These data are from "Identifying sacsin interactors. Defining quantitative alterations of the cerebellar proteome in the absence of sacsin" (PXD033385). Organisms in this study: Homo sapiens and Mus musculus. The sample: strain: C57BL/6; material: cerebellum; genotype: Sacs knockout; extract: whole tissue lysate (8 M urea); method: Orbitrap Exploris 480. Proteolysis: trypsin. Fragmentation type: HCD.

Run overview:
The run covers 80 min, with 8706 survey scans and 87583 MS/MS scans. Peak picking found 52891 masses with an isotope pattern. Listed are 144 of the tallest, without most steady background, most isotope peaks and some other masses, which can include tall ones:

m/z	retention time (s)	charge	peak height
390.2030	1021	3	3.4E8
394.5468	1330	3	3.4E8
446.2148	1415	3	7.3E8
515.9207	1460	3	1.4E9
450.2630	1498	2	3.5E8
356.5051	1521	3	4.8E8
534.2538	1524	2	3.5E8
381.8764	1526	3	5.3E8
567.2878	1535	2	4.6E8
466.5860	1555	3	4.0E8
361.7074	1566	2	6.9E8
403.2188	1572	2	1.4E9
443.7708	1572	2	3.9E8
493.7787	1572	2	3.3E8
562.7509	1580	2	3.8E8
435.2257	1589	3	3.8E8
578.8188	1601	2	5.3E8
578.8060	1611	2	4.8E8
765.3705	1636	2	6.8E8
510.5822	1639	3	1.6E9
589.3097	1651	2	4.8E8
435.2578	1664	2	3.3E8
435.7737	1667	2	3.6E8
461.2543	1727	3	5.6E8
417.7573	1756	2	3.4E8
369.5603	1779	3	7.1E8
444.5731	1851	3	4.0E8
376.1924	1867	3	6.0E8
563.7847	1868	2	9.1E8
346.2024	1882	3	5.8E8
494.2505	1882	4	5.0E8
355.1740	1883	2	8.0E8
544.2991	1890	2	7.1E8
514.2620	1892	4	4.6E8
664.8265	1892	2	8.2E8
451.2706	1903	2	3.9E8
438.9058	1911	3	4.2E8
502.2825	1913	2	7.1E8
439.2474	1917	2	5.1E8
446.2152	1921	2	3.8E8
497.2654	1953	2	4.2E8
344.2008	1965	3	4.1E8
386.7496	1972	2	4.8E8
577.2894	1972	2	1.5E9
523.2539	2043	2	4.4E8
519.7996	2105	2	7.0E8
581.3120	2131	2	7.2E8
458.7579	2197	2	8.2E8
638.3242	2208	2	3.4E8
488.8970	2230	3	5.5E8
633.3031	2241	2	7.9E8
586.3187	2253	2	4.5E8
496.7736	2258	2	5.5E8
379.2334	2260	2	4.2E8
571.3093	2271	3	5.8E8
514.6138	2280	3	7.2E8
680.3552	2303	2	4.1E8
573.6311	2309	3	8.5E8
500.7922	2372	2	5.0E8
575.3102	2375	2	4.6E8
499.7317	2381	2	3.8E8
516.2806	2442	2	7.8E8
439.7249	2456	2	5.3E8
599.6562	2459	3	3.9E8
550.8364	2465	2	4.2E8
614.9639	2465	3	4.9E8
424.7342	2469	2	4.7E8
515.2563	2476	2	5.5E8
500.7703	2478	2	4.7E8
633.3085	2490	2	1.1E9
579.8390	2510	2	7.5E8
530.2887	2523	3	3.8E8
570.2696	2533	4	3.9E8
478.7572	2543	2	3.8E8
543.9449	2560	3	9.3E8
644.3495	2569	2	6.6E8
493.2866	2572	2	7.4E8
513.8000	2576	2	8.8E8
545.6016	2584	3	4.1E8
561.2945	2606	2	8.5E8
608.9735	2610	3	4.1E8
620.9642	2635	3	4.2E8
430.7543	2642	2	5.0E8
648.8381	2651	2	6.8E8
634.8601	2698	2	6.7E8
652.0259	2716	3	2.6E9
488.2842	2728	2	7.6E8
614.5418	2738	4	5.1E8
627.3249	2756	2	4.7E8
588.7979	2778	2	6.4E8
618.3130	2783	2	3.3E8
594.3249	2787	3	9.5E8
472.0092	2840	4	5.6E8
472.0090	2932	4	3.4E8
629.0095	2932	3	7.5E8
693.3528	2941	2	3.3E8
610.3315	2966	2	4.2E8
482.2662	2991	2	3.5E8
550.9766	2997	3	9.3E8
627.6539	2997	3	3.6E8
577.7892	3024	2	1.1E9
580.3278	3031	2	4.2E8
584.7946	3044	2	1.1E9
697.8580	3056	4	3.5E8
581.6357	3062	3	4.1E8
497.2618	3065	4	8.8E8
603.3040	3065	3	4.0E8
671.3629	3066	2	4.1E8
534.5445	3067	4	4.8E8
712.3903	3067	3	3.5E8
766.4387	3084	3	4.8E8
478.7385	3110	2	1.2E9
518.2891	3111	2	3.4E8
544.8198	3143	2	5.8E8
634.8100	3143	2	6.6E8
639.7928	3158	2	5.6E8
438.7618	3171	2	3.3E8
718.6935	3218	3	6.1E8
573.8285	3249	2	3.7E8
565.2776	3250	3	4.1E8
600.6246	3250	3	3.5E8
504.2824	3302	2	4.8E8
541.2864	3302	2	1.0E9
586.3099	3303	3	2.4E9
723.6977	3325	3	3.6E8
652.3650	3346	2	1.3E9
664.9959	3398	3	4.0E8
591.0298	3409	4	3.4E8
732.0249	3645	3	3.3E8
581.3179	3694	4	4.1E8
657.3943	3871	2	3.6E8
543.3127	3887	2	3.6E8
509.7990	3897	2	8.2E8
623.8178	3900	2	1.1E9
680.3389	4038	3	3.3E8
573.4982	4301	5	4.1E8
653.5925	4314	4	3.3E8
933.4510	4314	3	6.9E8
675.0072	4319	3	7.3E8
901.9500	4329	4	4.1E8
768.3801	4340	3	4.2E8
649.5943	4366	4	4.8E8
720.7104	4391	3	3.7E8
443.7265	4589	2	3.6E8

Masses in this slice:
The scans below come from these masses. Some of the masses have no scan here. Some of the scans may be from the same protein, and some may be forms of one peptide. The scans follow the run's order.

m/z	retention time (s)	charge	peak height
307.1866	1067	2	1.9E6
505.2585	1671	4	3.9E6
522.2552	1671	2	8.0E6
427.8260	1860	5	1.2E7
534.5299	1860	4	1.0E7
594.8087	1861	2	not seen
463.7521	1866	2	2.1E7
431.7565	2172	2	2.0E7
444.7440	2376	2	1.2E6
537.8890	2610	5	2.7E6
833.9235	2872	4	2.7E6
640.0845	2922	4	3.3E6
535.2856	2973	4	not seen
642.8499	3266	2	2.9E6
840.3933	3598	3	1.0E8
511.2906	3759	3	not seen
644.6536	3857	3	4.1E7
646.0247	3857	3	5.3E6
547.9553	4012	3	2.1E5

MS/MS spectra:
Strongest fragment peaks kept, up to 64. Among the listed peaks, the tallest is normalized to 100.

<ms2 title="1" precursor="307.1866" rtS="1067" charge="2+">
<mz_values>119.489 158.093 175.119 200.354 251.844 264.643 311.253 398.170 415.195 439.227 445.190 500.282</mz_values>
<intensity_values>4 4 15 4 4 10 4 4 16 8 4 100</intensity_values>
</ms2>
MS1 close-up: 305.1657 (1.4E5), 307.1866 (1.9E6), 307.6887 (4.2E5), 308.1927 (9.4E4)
Peak labels: 500.28 y6
Rank 1: IAPGAGK
Assignment confidence: uncertain
Other possibilities: none in contention

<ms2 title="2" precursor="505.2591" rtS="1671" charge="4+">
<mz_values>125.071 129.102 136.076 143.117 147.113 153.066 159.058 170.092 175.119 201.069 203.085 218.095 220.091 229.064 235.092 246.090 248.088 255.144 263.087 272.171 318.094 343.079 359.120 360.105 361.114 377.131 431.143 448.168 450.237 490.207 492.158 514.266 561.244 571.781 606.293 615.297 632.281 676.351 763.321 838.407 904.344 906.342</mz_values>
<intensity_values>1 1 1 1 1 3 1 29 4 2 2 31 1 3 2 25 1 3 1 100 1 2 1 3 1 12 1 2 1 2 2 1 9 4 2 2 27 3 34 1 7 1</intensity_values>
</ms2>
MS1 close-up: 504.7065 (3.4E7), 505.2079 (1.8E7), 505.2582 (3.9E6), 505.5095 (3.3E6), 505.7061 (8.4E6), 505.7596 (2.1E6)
Peak labels: 147.11 y1 +K, 676.35 y6, 450.24 b7^2+, 514.27 b8^2+ +Q, 571.78 b9^2+ +D, 615.30 b10^2+ +S, 129.10 y1-H2O, 606.29 b10-H2O^2+
Rank 1: RRQLEESQDSLSEELAK
Assignment confidence: probable
Other possibilities: none in contention

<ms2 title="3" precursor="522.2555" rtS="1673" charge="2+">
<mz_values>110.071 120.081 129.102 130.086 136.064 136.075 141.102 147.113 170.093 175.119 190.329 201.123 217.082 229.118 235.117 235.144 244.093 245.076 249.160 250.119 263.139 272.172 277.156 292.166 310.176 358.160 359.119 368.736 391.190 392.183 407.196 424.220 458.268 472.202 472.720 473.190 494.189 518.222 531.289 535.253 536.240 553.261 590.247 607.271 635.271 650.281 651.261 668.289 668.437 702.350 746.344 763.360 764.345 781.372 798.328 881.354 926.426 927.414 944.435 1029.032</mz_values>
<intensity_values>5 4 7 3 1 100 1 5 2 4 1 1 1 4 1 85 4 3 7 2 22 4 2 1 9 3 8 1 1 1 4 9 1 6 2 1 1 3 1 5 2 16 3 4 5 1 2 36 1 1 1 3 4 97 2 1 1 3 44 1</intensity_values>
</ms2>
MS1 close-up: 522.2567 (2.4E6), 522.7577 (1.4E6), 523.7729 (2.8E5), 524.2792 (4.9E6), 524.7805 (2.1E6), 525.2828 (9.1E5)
Peak labels: 147.11 y1 +K, 310.18 y2 +Y, 424.22 y3 +N, 553.26 y4 +E, 668.29 y5 +D, 781.37 y6 +L, 391.19 y6^2+, 944.44 y7 +Y, 472.72 y7^2+, 263.14 b2 +VY, 129.10 y1-H2O, 130.09 y1-NH3, 292.17 y2-H2O, 407.20 y3-NH3, 535.25 y4-H2O, 536.24 y4-NH3, 650.28 y5-H2O, 651.26 y5-NH3, 763.36 y6-H2O, 764.35 y6-NH3, 926.43 y7-H2O, 927.41 y7-NH3, 235.14 a2, 201.12 internal LD-CO, 217.08 internal DE-CO, 229.12 internal LD, 244.09 internal EN, 245.08 internal DE, 249.16 internal YL-CO, 277.16 internal YL, 358.16 internal LDE, 359.12 internal DEN, 392.18 internal YLD, 472.20 internal LDEN, 136.08 Y immonium
Rank 1: VYLDENYK
Assignment confidence: secure
Other possibilities: none in contention

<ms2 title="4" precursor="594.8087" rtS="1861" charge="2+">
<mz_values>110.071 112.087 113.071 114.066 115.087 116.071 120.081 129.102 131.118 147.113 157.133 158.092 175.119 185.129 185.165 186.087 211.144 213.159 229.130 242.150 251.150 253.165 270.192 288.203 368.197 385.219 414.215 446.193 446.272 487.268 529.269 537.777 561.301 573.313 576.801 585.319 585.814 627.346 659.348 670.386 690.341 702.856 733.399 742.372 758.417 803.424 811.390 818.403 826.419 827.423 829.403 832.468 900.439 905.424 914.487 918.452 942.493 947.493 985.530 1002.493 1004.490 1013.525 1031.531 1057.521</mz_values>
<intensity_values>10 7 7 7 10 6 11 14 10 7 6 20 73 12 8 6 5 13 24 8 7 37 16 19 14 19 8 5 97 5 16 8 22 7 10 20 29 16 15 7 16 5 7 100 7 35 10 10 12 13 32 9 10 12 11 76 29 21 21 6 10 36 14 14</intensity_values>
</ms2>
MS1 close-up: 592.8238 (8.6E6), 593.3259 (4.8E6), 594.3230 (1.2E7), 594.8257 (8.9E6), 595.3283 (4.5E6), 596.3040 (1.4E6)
Peak labels: -
Rank 1: not identified

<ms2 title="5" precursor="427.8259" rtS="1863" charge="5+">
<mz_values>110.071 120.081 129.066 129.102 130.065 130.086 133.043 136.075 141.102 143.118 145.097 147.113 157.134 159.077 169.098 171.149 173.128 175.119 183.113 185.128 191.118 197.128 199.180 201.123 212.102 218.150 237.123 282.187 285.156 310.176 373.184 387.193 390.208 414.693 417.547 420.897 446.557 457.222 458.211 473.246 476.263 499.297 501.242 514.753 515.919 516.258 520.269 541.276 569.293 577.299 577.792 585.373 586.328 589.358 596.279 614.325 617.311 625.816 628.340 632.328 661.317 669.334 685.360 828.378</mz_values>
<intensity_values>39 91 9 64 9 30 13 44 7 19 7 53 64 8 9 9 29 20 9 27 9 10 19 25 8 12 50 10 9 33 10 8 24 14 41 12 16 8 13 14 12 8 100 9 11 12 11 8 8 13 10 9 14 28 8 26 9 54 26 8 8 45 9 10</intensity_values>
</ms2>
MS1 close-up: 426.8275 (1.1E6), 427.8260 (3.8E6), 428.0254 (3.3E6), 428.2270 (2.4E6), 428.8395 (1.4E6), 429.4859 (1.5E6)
Peak labels: 147.11 y1 +K, 310.18 y2 +Y, 520.27 y8^2+, 625.82 y10^2+ +PN, 417.55 y10^3+, 669.33 y11^2+ +S, 446.56 y11^3+, 373.18 b3 +DRT, 501.24 b4 +Q, 614.33 b5 +I, 685.36 b6 +A, 129.10 y1-H2O, 130.09 y1-NH3, 473.25 a4, 586.33 a5, 499.30 internal RTQI, 110.07 H immonium, 136.08 Y immonium
Rank 1: DRTQIALSPNNHEVHIYK
Assignment confidence: secure
Other possibilities: none in contention

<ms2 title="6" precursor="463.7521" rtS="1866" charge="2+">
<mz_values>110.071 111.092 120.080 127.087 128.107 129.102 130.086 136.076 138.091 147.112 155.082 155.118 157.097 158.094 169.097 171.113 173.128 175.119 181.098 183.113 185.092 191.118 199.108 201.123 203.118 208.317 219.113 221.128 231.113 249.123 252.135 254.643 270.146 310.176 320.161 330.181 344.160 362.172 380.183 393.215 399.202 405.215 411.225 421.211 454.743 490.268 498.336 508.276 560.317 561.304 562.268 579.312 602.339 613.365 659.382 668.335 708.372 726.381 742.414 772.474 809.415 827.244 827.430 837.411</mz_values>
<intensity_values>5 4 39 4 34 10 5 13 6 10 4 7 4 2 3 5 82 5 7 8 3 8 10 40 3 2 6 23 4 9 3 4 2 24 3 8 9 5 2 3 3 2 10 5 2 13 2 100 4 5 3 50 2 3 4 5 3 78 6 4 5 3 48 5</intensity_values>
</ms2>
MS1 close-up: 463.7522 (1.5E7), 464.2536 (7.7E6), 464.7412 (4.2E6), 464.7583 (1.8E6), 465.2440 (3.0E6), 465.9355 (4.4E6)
Peak labels: 147.11 y1 +K, 310.18 y2 +Y, 411.23 y3 +T, 508.28 y4 +P, 254.64 y4^2+, 579.31 y5 +A, 726.38 y6 +F, 827.43 y7 +T, 201.12 b2 +VT, 129.10 y1-H2O, 130.09 y1-NH3, 393.22 y3-H2O, 490.27 y4-H2O, 561.30 y5-H2O, 708.37 y6-H2O, 809.42 y7-H2O, 405.22 y7-H2O^2+, 183.11 b2-H2O, 330.18 b3-H2O, 173.13 a2, 454.74 precursor-H2O^2+, 169.10 internal AP, 171.11 internal PT-CO, 181.10 internal PT-H2O, 191.12 internal FA-CO, 199.11 internal PT, 219.11 internal FA, 221.13 internal TF-CO, 231.11 internal TF-H2O, 249.12 internal TF, 252.14 internal APT-H2O, 270.15 internal APT, 320.16 internal TFA, 344.16 internal PTY-H2O, 362.17 internal PTY, 120.08 F immonium, 136.08 Y immonium
Rank 1: VTFAPTYK
Assignment confidence: secure
Other possibilities: none in contention

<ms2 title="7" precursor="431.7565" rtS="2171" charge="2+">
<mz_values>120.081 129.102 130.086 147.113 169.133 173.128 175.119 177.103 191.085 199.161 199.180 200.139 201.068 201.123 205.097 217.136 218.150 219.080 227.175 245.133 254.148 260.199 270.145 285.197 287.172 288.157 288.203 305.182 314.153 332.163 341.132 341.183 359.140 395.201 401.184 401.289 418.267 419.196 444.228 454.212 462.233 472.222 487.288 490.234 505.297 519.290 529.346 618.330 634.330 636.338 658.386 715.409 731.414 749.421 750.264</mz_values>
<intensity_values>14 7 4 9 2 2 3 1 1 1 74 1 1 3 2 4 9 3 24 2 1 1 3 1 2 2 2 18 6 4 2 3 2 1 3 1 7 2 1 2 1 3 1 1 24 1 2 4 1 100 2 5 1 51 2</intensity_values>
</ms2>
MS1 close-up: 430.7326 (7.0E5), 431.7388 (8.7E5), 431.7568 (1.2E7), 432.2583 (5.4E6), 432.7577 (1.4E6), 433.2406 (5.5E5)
Peak labels: 147.11 y1 +K, 218.15 y2 +A, 305.18 y3 +S, 418.27 y4 +L, 505.30 y5 +S, 636.34 y6 +M, 749.42 y7 +L, 227.18 b2 +IL, 129.10 y1-H2O, 130.09 y1-NH3, 200.14 y2-H2O, 201.12 y2-NH3, 287.17 y3-H2O, 288.16 y3-NH3, 487.29 y5-H2O, 618.33 y6-H2O, 731.41 y7-H2O, 199.18 a2, 191.09 internal MS-CO, 201.07 internal MS-H2O, 217.14 internal LM-CO, 219.08 internal MS, 245.13 internal LM, 314.15 internal LMS-H2O, 332.16 internal LMS, 419.20 internal MSLS
Rank 1: ILMSLSAK
Assignment confidence: secure
Other possibilities: none in contention

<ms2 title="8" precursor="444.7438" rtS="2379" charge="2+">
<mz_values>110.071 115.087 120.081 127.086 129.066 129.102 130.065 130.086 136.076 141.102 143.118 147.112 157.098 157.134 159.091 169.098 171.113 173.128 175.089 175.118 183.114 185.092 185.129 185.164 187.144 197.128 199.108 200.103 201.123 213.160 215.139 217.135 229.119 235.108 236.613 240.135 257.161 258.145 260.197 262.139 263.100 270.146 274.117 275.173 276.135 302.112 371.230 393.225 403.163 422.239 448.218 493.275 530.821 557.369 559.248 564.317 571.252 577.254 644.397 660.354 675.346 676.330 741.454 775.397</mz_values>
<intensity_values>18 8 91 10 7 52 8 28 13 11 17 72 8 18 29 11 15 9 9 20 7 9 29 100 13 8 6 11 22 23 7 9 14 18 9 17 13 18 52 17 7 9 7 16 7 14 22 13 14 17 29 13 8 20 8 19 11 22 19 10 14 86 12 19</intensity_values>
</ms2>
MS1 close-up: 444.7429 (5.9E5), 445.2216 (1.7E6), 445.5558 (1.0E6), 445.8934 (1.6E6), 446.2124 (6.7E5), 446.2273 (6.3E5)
Peak labels: 147.11 y1 +K, 262.14 y2 +D, 448.22 y3 +W, 676.33 y5 +VE, 775.40 y6 +V, 213.16 b2 +LV, 129.10 y1-H2O, 130.09 y1-NH3, 559.25 y4-H2O, 185.16 a2, 159.09 W immonium
Rank 1: LVVEWDK
Assignment confidence: secure
Other possibilities: none in contention

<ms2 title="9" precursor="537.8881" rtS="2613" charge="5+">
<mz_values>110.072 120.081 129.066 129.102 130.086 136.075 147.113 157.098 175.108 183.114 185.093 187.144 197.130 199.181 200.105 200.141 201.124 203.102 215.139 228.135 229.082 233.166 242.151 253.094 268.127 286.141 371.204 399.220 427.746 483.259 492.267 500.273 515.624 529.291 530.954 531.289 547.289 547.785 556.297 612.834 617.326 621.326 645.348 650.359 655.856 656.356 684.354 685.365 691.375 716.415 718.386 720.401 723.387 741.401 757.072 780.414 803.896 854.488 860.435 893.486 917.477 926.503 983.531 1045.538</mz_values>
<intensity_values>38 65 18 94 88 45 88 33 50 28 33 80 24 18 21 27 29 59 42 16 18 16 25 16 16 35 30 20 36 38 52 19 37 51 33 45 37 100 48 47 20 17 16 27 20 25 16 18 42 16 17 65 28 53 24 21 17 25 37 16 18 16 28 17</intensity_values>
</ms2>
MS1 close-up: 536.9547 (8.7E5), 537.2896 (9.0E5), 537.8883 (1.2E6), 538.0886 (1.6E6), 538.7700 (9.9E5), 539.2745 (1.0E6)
Peak labels: 147.11 y1 +K, 741.40 y6, 371.20 y6^2+, 854.49 y7 +L, 427.75 y7^2+, 983.53 y8 +E, 492.27 y8^2+, 556.30 y9^2+ +Q, 612.83 y10^2+ +L, 723.39 y18^3+, 757.07 y19^3+ +T, 203.10 b2 +TT, 129.10 y1-H2O, 130.09 y1-NH3, 483.26 y8-H2O^2+, 547.29 y9-H2O^2+, 547.79 y9-NH3^2+, 185.09 b2-H2O, 286.14 b3-H2O, 399.22 b4-H2O, 500.27 b5-H2O, 175.11 a2, 183.11 internal LS-H2O, 187.14 internal TL-CO, 197.13 internal TL-H2O, 201.12 internal LS, 215.14 internal TL, 242.15 internal QL, 110.07 H immonium
Rank 1: TTTLTTTQRELSQLQELSNHQKK
Assignment confidence: probable
Other possibilities: none in contention

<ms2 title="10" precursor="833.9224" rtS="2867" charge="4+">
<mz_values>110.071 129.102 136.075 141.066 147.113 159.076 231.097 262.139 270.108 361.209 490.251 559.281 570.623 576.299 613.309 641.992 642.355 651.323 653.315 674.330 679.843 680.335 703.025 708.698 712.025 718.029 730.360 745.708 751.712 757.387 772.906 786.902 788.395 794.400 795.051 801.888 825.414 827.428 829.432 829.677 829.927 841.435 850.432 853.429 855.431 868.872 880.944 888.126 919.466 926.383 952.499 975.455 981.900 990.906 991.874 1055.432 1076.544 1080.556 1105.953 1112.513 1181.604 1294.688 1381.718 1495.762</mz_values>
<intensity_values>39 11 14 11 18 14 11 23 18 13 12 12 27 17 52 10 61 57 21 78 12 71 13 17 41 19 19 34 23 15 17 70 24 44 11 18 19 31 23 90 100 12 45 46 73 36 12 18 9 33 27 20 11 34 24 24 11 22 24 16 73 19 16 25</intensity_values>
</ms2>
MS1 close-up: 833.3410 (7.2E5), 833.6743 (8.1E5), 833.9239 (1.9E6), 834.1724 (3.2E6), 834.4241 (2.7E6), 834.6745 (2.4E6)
Peak labels: 147.11 y1 +K, 262.14 y2 +D, 361.21 y3 +V, 490.25 y4 +E, 653.32 y5 +Y, 853.43 y7 +SI, 952.50 y8 +V, 1080.56 y9 +Q, 1181.60 y10 +T, 1294.69 y11 +I, 1381.72 y12 +S, 1495.76 y13 +N, 880.94 y15^2+ +HQ, 559.28 b5, 679.84 b12^2+, 730.36 b13^2+ +T, 786.90 b14^2+ +L, 855.43 b15^2+ +H, 570.62 b15^3+, 919.47 b16^2+ +Q, 613.31 b16^3+, 651.32 b17^3+ +N, 680.34 b18^3+ +S, 1076.54 b19^2+ +I, 718.03 b19^3+, 751.71 b20^3+ +T, 794.40 b21^3+ +Q, 827.43 b22^3+ +V, 129.10 y1-H2O, 231.10 internal TE, 110.07 H immonium, 136.08 Y immonium
Rank 1: RATTEDRNTALETLHQNSITQVSIYEVDK
Assignment confidence: secure
Other possibilities: none in contention
Likely interfering peptide: ASETEENGSDSFMHSMDPQLER, charge 3, m/z 833.01; its peaks: 159.08 b2, 642.36 y5, 757.39 y6, 975.46 y8, 1112.51 y9

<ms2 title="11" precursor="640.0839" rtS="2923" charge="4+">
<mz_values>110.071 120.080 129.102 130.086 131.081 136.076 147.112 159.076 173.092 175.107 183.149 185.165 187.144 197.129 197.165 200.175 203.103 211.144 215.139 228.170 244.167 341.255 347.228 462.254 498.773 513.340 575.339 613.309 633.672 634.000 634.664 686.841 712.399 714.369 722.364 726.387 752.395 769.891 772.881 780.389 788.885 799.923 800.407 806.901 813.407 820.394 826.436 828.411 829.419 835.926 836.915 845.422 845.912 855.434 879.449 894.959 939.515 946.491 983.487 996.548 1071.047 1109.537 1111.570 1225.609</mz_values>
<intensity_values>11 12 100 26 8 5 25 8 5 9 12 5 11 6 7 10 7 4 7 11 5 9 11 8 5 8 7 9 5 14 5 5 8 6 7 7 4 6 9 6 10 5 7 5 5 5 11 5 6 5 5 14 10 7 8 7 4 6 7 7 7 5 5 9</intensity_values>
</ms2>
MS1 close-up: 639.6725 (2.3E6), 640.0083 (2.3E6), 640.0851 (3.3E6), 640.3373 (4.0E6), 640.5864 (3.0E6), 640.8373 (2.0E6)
Against scan 9, this peptide measures about 128.10 Da lighter. Recurring here: scan 9's b2 and y1. Shifted by that mass, divided by the ion's charge: scan 9's y6 to 613.31 (y5 here), y7 to 726.39 (y6 here), y8 to 855.43 (y7 here), y19^3+ to 714.37 (y18^3+ here).
Peak labels: 147.11 y1 +K, 613.31 y5, 726.39 y6 +L, 855.43 y7 +E, 983.49 y8 +Q, 1071.05 y18^2+, 714.37 y18^3+, 203.10 b2 +TT, 129.10 y1-H2O, 130.09 y1-NH3, 722.36 b13-H2O^2+, 175.11 a2, 110.07 H immonium
Rank 1: TTTLTTTQRELSQLQELSNHQK
Assignment confidence: probable
Other possibilities: none in contention

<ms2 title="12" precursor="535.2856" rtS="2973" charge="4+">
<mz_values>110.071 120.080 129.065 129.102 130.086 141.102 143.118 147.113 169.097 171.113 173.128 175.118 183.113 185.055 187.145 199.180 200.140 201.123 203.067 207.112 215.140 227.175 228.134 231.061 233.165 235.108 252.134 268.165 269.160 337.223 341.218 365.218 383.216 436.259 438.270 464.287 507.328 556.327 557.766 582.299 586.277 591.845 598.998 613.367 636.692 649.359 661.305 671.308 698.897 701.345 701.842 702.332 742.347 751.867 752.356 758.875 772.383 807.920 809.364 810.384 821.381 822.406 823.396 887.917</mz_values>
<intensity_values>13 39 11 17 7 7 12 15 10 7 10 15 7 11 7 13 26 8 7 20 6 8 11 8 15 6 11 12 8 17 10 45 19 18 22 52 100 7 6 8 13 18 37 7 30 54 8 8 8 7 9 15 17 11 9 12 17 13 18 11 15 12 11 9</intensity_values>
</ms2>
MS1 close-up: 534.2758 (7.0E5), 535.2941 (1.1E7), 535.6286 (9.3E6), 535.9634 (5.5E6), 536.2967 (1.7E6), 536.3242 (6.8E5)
Peak labels: 175.12 y1 +R, 383.22 y3 +HA, 556.33 y9^2+, 591.85 y10^2+ +A, 649.36 y11^2+ +D, 698.90 y12^2+ +V, 599.00 y16^3+, 636.69 y17^3+ +I, 231.06 b2 +DD, 671.31 b6, 742.35 b7 +A, 772.38 b14^2+, 203.07 a2, 110.07 H immonium, 120.08 F immonium
Rank 1: DDIGRNAVDAFRVNVIHAR
Assignment confidence: secure
Other possibilities: none in contention

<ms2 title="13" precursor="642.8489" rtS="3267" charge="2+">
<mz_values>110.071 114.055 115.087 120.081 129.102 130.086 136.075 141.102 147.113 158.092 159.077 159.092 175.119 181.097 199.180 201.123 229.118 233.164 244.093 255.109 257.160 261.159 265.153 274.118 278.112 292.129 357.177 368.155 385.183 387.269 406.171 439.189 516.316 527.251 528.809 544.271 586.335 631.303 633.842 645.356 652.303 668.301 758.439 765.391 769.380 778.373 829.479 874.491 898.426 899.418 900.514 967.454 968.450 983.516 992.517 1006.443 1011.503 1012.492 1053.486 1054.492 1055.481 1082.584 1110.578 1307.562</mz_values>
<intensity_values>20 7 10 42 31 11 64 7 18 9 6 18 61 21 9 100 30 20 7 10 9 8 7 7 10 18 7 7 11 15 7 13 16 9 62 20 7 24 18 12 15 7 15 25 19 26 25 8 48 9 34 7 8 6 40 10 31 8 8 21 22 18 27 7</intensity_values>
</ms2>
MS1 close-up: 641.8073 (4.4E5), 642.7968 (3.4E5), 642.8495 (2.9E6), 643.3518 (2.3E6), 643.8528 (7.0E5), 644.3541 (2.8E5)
Peak labels: 175.12 y1 +R, 387.27 y3 +LV, 516.32 y4 +E, 645.36 y5 +E, 758.44 y6 +L, 829.48 y7 +A, 900.51 y8 +A, 528.81 y9^2+ +R, 114.06 b1 +[+42.0106]-A, 385.18 b3 +DR, 527.25 b5 +AA, 769.38 b7 +LE, 898.43 b8 +E, 1011.50 b9 +L, 1110.58 b10 +V, 158.09 y1-NH3, 257.16 y2-NH3, 368.16 b3-NH3, 439.19 b4-NH3, 983.52 a9, 1082.58 a10, 633.84 precursor-H2O^2+
Rank 1: [+42.0106]-ADRAALEELVR
Assignment confidence: secure
Other possibilities: none in contention

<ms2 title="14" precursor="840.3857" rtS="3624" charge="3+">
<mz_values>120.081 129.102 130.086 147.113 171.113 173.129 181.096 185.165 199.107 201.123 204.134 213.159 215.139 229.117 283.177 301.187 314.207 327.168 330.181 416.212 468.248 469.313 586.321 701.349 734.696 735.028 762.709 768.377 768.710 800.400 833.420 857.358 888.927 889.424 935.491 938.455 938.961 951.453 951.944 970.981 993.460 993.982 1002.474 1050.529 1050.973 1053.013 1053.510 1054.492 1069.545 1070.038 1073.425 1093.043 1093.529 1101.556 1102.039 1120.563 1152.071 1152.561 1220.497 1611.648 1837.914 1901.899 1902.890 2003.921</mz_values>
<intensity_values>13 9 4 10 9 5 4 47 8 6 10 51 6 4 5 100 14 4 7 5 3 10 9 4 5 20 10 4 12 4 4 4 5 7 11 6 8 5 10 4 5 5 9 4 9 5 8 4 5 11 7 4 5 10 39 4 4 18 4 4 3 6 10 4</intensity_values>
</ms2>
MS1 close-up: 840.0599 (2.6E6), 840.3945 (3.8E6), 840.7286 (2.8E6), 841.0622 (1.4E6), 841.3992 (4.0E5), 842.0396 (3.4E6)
Compared with scan 6, the neutral mass is about 1592.65 Da heavier. Shared peaks include that scan's b2 and y1. Shifted by that mass, divided by the ion's charge: that scan's y4^2+ to 1050.97 (y17^2+ here).
Peak labels: 147.11 y1 +K, 857.36 y7, 1073.43 y9 +SE, 1220.50 y10 +F, 1611.65 y13 +YDL, 1050.97 y17^2+, 201.12 b2 +VT, 889.42 b15^2+, 129.10 y1-H2O, 130.09 y1-NH3, 330.18 b3-H2O, 173.13 a2, 120.08 F immonium
Rank 1: VTFAPTYKYDLFSEDYDTSEK
Assignment confidence: probable
Other possibilities: none in contention

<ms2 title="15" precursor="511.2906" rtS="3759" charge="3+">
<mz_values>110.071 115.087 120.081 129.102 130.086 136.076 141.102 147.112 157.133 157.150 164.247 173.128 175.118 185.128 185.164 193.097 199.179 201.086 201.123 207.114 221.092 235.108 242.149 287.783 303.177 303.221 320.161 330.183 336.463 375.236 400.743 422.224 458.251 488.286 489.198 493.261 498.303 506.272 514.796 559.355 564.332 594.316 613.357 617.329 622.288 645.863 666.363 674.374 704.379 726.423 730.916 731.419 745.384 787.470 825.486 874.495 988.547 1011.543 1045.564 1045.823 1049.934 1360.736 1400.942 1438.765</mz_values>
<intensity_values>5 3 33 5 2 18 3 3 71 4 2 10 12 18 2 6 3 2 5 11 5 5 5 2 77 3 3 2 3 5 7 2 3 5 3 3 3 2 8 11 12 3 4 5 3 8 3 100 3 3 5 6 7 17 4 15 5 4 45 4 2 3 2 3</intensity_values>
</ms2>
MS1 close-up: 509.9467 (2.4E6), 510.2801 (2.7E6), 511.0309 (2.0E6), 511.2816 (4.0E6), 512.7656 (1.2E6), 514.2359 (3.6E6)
Peak labels: 175.12 y1 +R, 303.18 y2 +Q, 400.74 y6^2+, 458.25 y7^2+ +D, 514.80 y8^2+ +L, 564.33 y9^2+ +V, 645.86 y10^2+ +Y, 674.37 y11^2+ +G, 730.92 y12^2+ +L, 185.13 b2 +AL, 242.15 b3 +G, 1011.54 y8-NH3, 157.13 a2, 193.10 internal GY-CO, 221.09 internal GY, 320.16 internal GYV, 498.30 internal LDRI, 136.08 Y immonium, 731.42 y12^2+ iso1
Rank 1: ALGYVLDRIIDQR
Assignment confidence: secure
Other possibilities: none in contention

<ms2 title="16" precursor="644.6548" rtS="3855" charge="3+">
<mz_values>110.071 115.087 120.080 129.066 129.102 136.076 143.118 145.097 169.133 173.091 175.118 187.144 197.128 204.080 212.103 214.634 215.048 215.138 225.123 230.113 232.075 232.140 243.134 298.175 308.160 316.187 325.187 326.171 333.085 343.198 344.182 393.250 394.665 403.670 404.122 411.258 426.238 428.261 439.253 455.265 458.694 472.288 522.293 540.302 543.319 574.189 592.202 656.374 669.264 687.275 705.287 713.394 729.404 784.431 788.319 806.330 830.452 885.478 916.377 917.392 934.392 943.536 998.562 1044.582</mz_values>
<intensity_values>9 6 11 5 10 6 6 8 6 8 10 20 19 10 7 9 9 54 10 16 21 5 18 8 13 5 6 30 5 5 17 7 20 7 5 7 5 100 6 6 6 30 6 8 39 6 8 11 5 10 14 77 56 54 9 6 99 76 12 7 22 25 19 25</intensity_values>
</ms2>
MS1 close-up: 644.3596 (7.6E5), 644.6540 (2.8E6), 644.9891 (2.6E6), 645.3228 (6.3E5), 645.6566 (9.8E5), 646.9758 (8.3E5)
Peak labels: 175.12 y1 +R, 232.14 y2 +G, 428.26 y4 +PV, 214.63 y4^2+, 656.37 y6 +LD, 713.39 y7 +G, 784.43 y8 +A, 885.48 y9 +T, 998.56 y10 +I, 232.08 b2 +AC[+57.0215], 404.12 b4 +GD, 592.20 b6 +ST, 705.29 b7 +L, 806.33 b8 +T, 934.39 b9 +Q, 574.19 b6-H2O, 687.28 b7-H2O, 788.32 b8-H2O, 916.38 b9-H2O, 204.08 a2, 129.07 internal AG, 145.10 internal TA-CO, 169.13 internal PV-CO, 173.09 internal TA, 187.14 internal TL-CO, 197.13 internal PV, 212.10 internal TQ-H2O, 215.14 internal TL, 230.11 internal TQ, 298.18 internal TLT-H2O, 316.19 internal TLT, 325.19 internal LTQ-H2O, 326.17 internal LDP, 333.09 internal C[+57.0215]GD, 343.20 internal LTQ
Rank 1: AC[+57.0215]GDSTLTQITAGLDPVGR
Assignment confidence: secure
Other possibilities: none in contention
Likely interfering peptide: ELTITWAPLSR, charge 2, m/z 643.86; its peaks: 243.13 b2, 344.18 b3, 472.29 y4, 729.40 y6, 830.45 y7, 943.54 y8, 1044.58 y9

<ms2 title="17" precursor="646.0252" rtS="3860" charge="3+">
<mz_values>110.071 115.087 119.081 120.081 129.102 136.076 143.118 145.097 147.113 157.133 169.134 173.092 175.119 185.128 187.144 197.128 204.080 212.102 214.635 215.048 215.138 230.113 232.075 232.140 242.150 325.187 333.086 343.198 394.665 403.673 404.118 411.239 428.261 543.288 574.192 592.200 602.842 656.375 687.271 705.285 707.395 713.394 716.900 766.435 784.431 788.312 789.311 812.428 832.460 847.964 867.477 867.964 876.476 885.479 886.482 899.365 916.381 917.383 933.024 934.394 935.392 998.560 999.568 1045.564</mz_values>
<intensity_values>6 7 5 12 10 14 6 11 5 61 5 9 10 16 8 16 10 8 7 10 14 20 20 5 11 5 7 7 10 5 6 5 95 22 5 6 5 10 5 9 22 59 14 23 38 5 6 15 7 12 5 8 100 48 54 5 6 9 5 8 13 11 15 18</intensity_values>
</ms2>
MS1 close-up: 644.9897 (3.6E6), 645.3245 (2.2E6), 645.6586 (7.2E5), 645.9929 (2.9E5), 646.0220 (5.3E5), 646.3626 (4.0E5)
Relative to scan 15, the neutral mass is about 404.20 Da heavier. Shared peaks include that scan's b2 and b3. Shifted by that mass, divided by the ion's charge: that scan's y6^2+ to 602.84 (y9^2+ here), y8^2+ to 716.90 (y11^2+ here), y9^2+ to 766.44 (y12^2+ here), y10^2+ to 847.96 (y13^2+ here), y11^2+ to 876.48 (y14^2+ here).
Peak labels: 147.11 y1 +K, 602.84 y9^2+, 716.90 y11^2+ +LD, 766.44 y12^2+ +V, 847.96 y13^2+ +Y, 876.48 y14^2+ +G, 933.02 y15^2+ +L, 185.13 b2 +AL, 242.15 b3 +G, 129.10 y1-H2O, 867.48 y14-H2O^2+, 867.96 y14-NH3^2+, 886.48 b15-H2O^2+, 157.13 a2, 120.08 F immonium, 136.08 Y immonium
Rank 1: ALGYVLDRIIDQRFEK
Assignment confidence: secure
Other possibilities: none in contention
Likely interfering peptide: AC[+57.0215]GDSTLTQITAGLDPVGR, charge 3, m/z 644.65; its peaks: 175.12 y1, 232.08 b2, 232.14 y2, 428.26 y4, 543.29 y5, 592.20 b6, 656.38 y6, 705.29 b7, 713.39 y7, 784.43 y8, 885.48 y9, 934.39 b9, 998.56 y10

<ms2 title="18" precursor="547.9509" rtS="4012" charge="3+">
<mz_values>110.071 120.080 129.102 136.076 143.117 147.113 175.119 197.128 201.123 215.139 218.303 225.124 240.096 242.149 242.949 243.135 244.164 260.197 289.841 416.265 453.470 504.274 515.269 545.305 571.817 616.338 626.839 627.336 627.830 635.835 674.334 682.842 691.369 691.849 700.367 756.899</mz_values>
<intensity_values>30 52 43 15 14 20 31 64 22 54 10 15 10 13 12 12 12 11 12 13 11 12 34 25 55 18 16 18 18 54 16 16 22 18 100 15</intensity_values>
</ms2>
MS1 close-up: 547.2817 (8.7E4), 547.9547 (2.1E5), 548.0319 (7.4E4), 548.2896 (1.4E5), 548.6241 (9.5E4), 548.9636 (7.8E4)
Peak labels: 175.12 y1 +R, 416.27 y3 +QL, 545.31 y4 +E, 616.34 y5 +A, 515.27 y8^2+ +RQE, 571.82 y9^2+ +L, 635.84 y10^2+ +Q, 700.37 y11^2+ +E, 756.90 y12^2+ +L, 243.14 b2 +EL, 626.84 y10-H2O^2+, 627.34 y10-NH3^2+, 691.37 y11-H2O^2+, 691.85 y11-NH3^2+, 225.12 b2-H2O, 215.14 a2, 242.15 internal QL
Rank 1: ELEQLRQEAEQLR
Assignment confidence: probable
Other possibilities: none in contention

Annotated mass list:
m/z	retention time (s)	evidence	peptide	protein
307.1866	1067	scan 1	IAPGAGK (uncertain)	Inpp5a, if the peptide is right
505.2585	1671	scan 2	RRQLEESQDSLSEELAK	Kif5c
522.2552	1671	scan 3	VYLDENYK	Inpp5a
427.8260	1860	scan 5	DRTQIALSPNNHEVHIYK	Arpc1a
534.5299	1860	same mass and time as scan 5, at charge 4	DRTQIALSPNNHEVHIYK	Arpc1a
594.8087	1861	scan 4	not assigned	-
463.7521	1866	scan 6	VTFAPTYK	Synj1
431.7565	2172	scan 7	ILMSLSAK	Inpp5a
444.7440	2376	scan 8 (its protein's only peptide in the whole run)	LVVEWDK	USP31 (rests on one peptide)
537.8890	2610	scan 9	TTTLTTTQRELSQLQELSNHQKK	Kif5c
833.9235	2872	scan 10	RATTEDRNTALETLHQNSITQVSIYEVDK	Arpc1a
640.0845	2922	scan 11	TTTLTTTQRELSQLQELSNHQK	Kif5c
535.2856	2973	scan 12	DDIGRNAVDAFRVNVIHAR	Ap2m1
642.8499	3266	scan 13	[+42.0106]-ADRAALEELVR	Hars1
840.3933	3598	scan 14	VTFAPTYKYDLFSEDYDTSEK	Synj1
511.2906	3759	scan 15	ALGYVLDRIIDQR	Inpp5a
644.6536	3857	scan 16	AC[+57.0215]GDSTLTQITAGLDPVGR	Gnb2
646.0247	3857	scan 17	ALGYVLDRIIDQRFEK	Inpp5a
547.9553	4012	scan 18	ELEQLRQEAEQLR	Gnb2 (or a close relative)

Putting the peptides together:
- Scans 2, 9 and 11: 3 peptides of Kinesin heavy chain isoform 5C (Kif5c, P28738). These scans cover residues 522-544 and 653-669 of its 956 residues.
- Scans 3, 7, 15 and 17: 4 peptides of Inositol polyphosphate-5-phosphatase A (Inpp5a, Q7TNC9). These scans cover residues 89-96, 209-224 and 351-358 of its 412 residues. Scan 1 may belong here too.
- Scans 5 and 10: 2 peptides of Actin-related protein 2/3 complex subunit 1A (Arpc1a, Q9R0Q6). These scans cover residues 19-36 and 309-337 of its 370 residues.
- Scans 6 and 14: 2 peptides of Synaptojanin-1 (Synj1, Q8CHC4). These scans cover residues 778-798 of its 1574 residues.
- Scans 16 and 18: 2 peptides of Guanine nucleotide-binding protein G(I)/G(S)/G(T) subunit beta-2 (Gnb2, P62880). These scans cover residues 3-15 and 24-42 of its 340 residues. 1 of the peptides could also come from a close relative.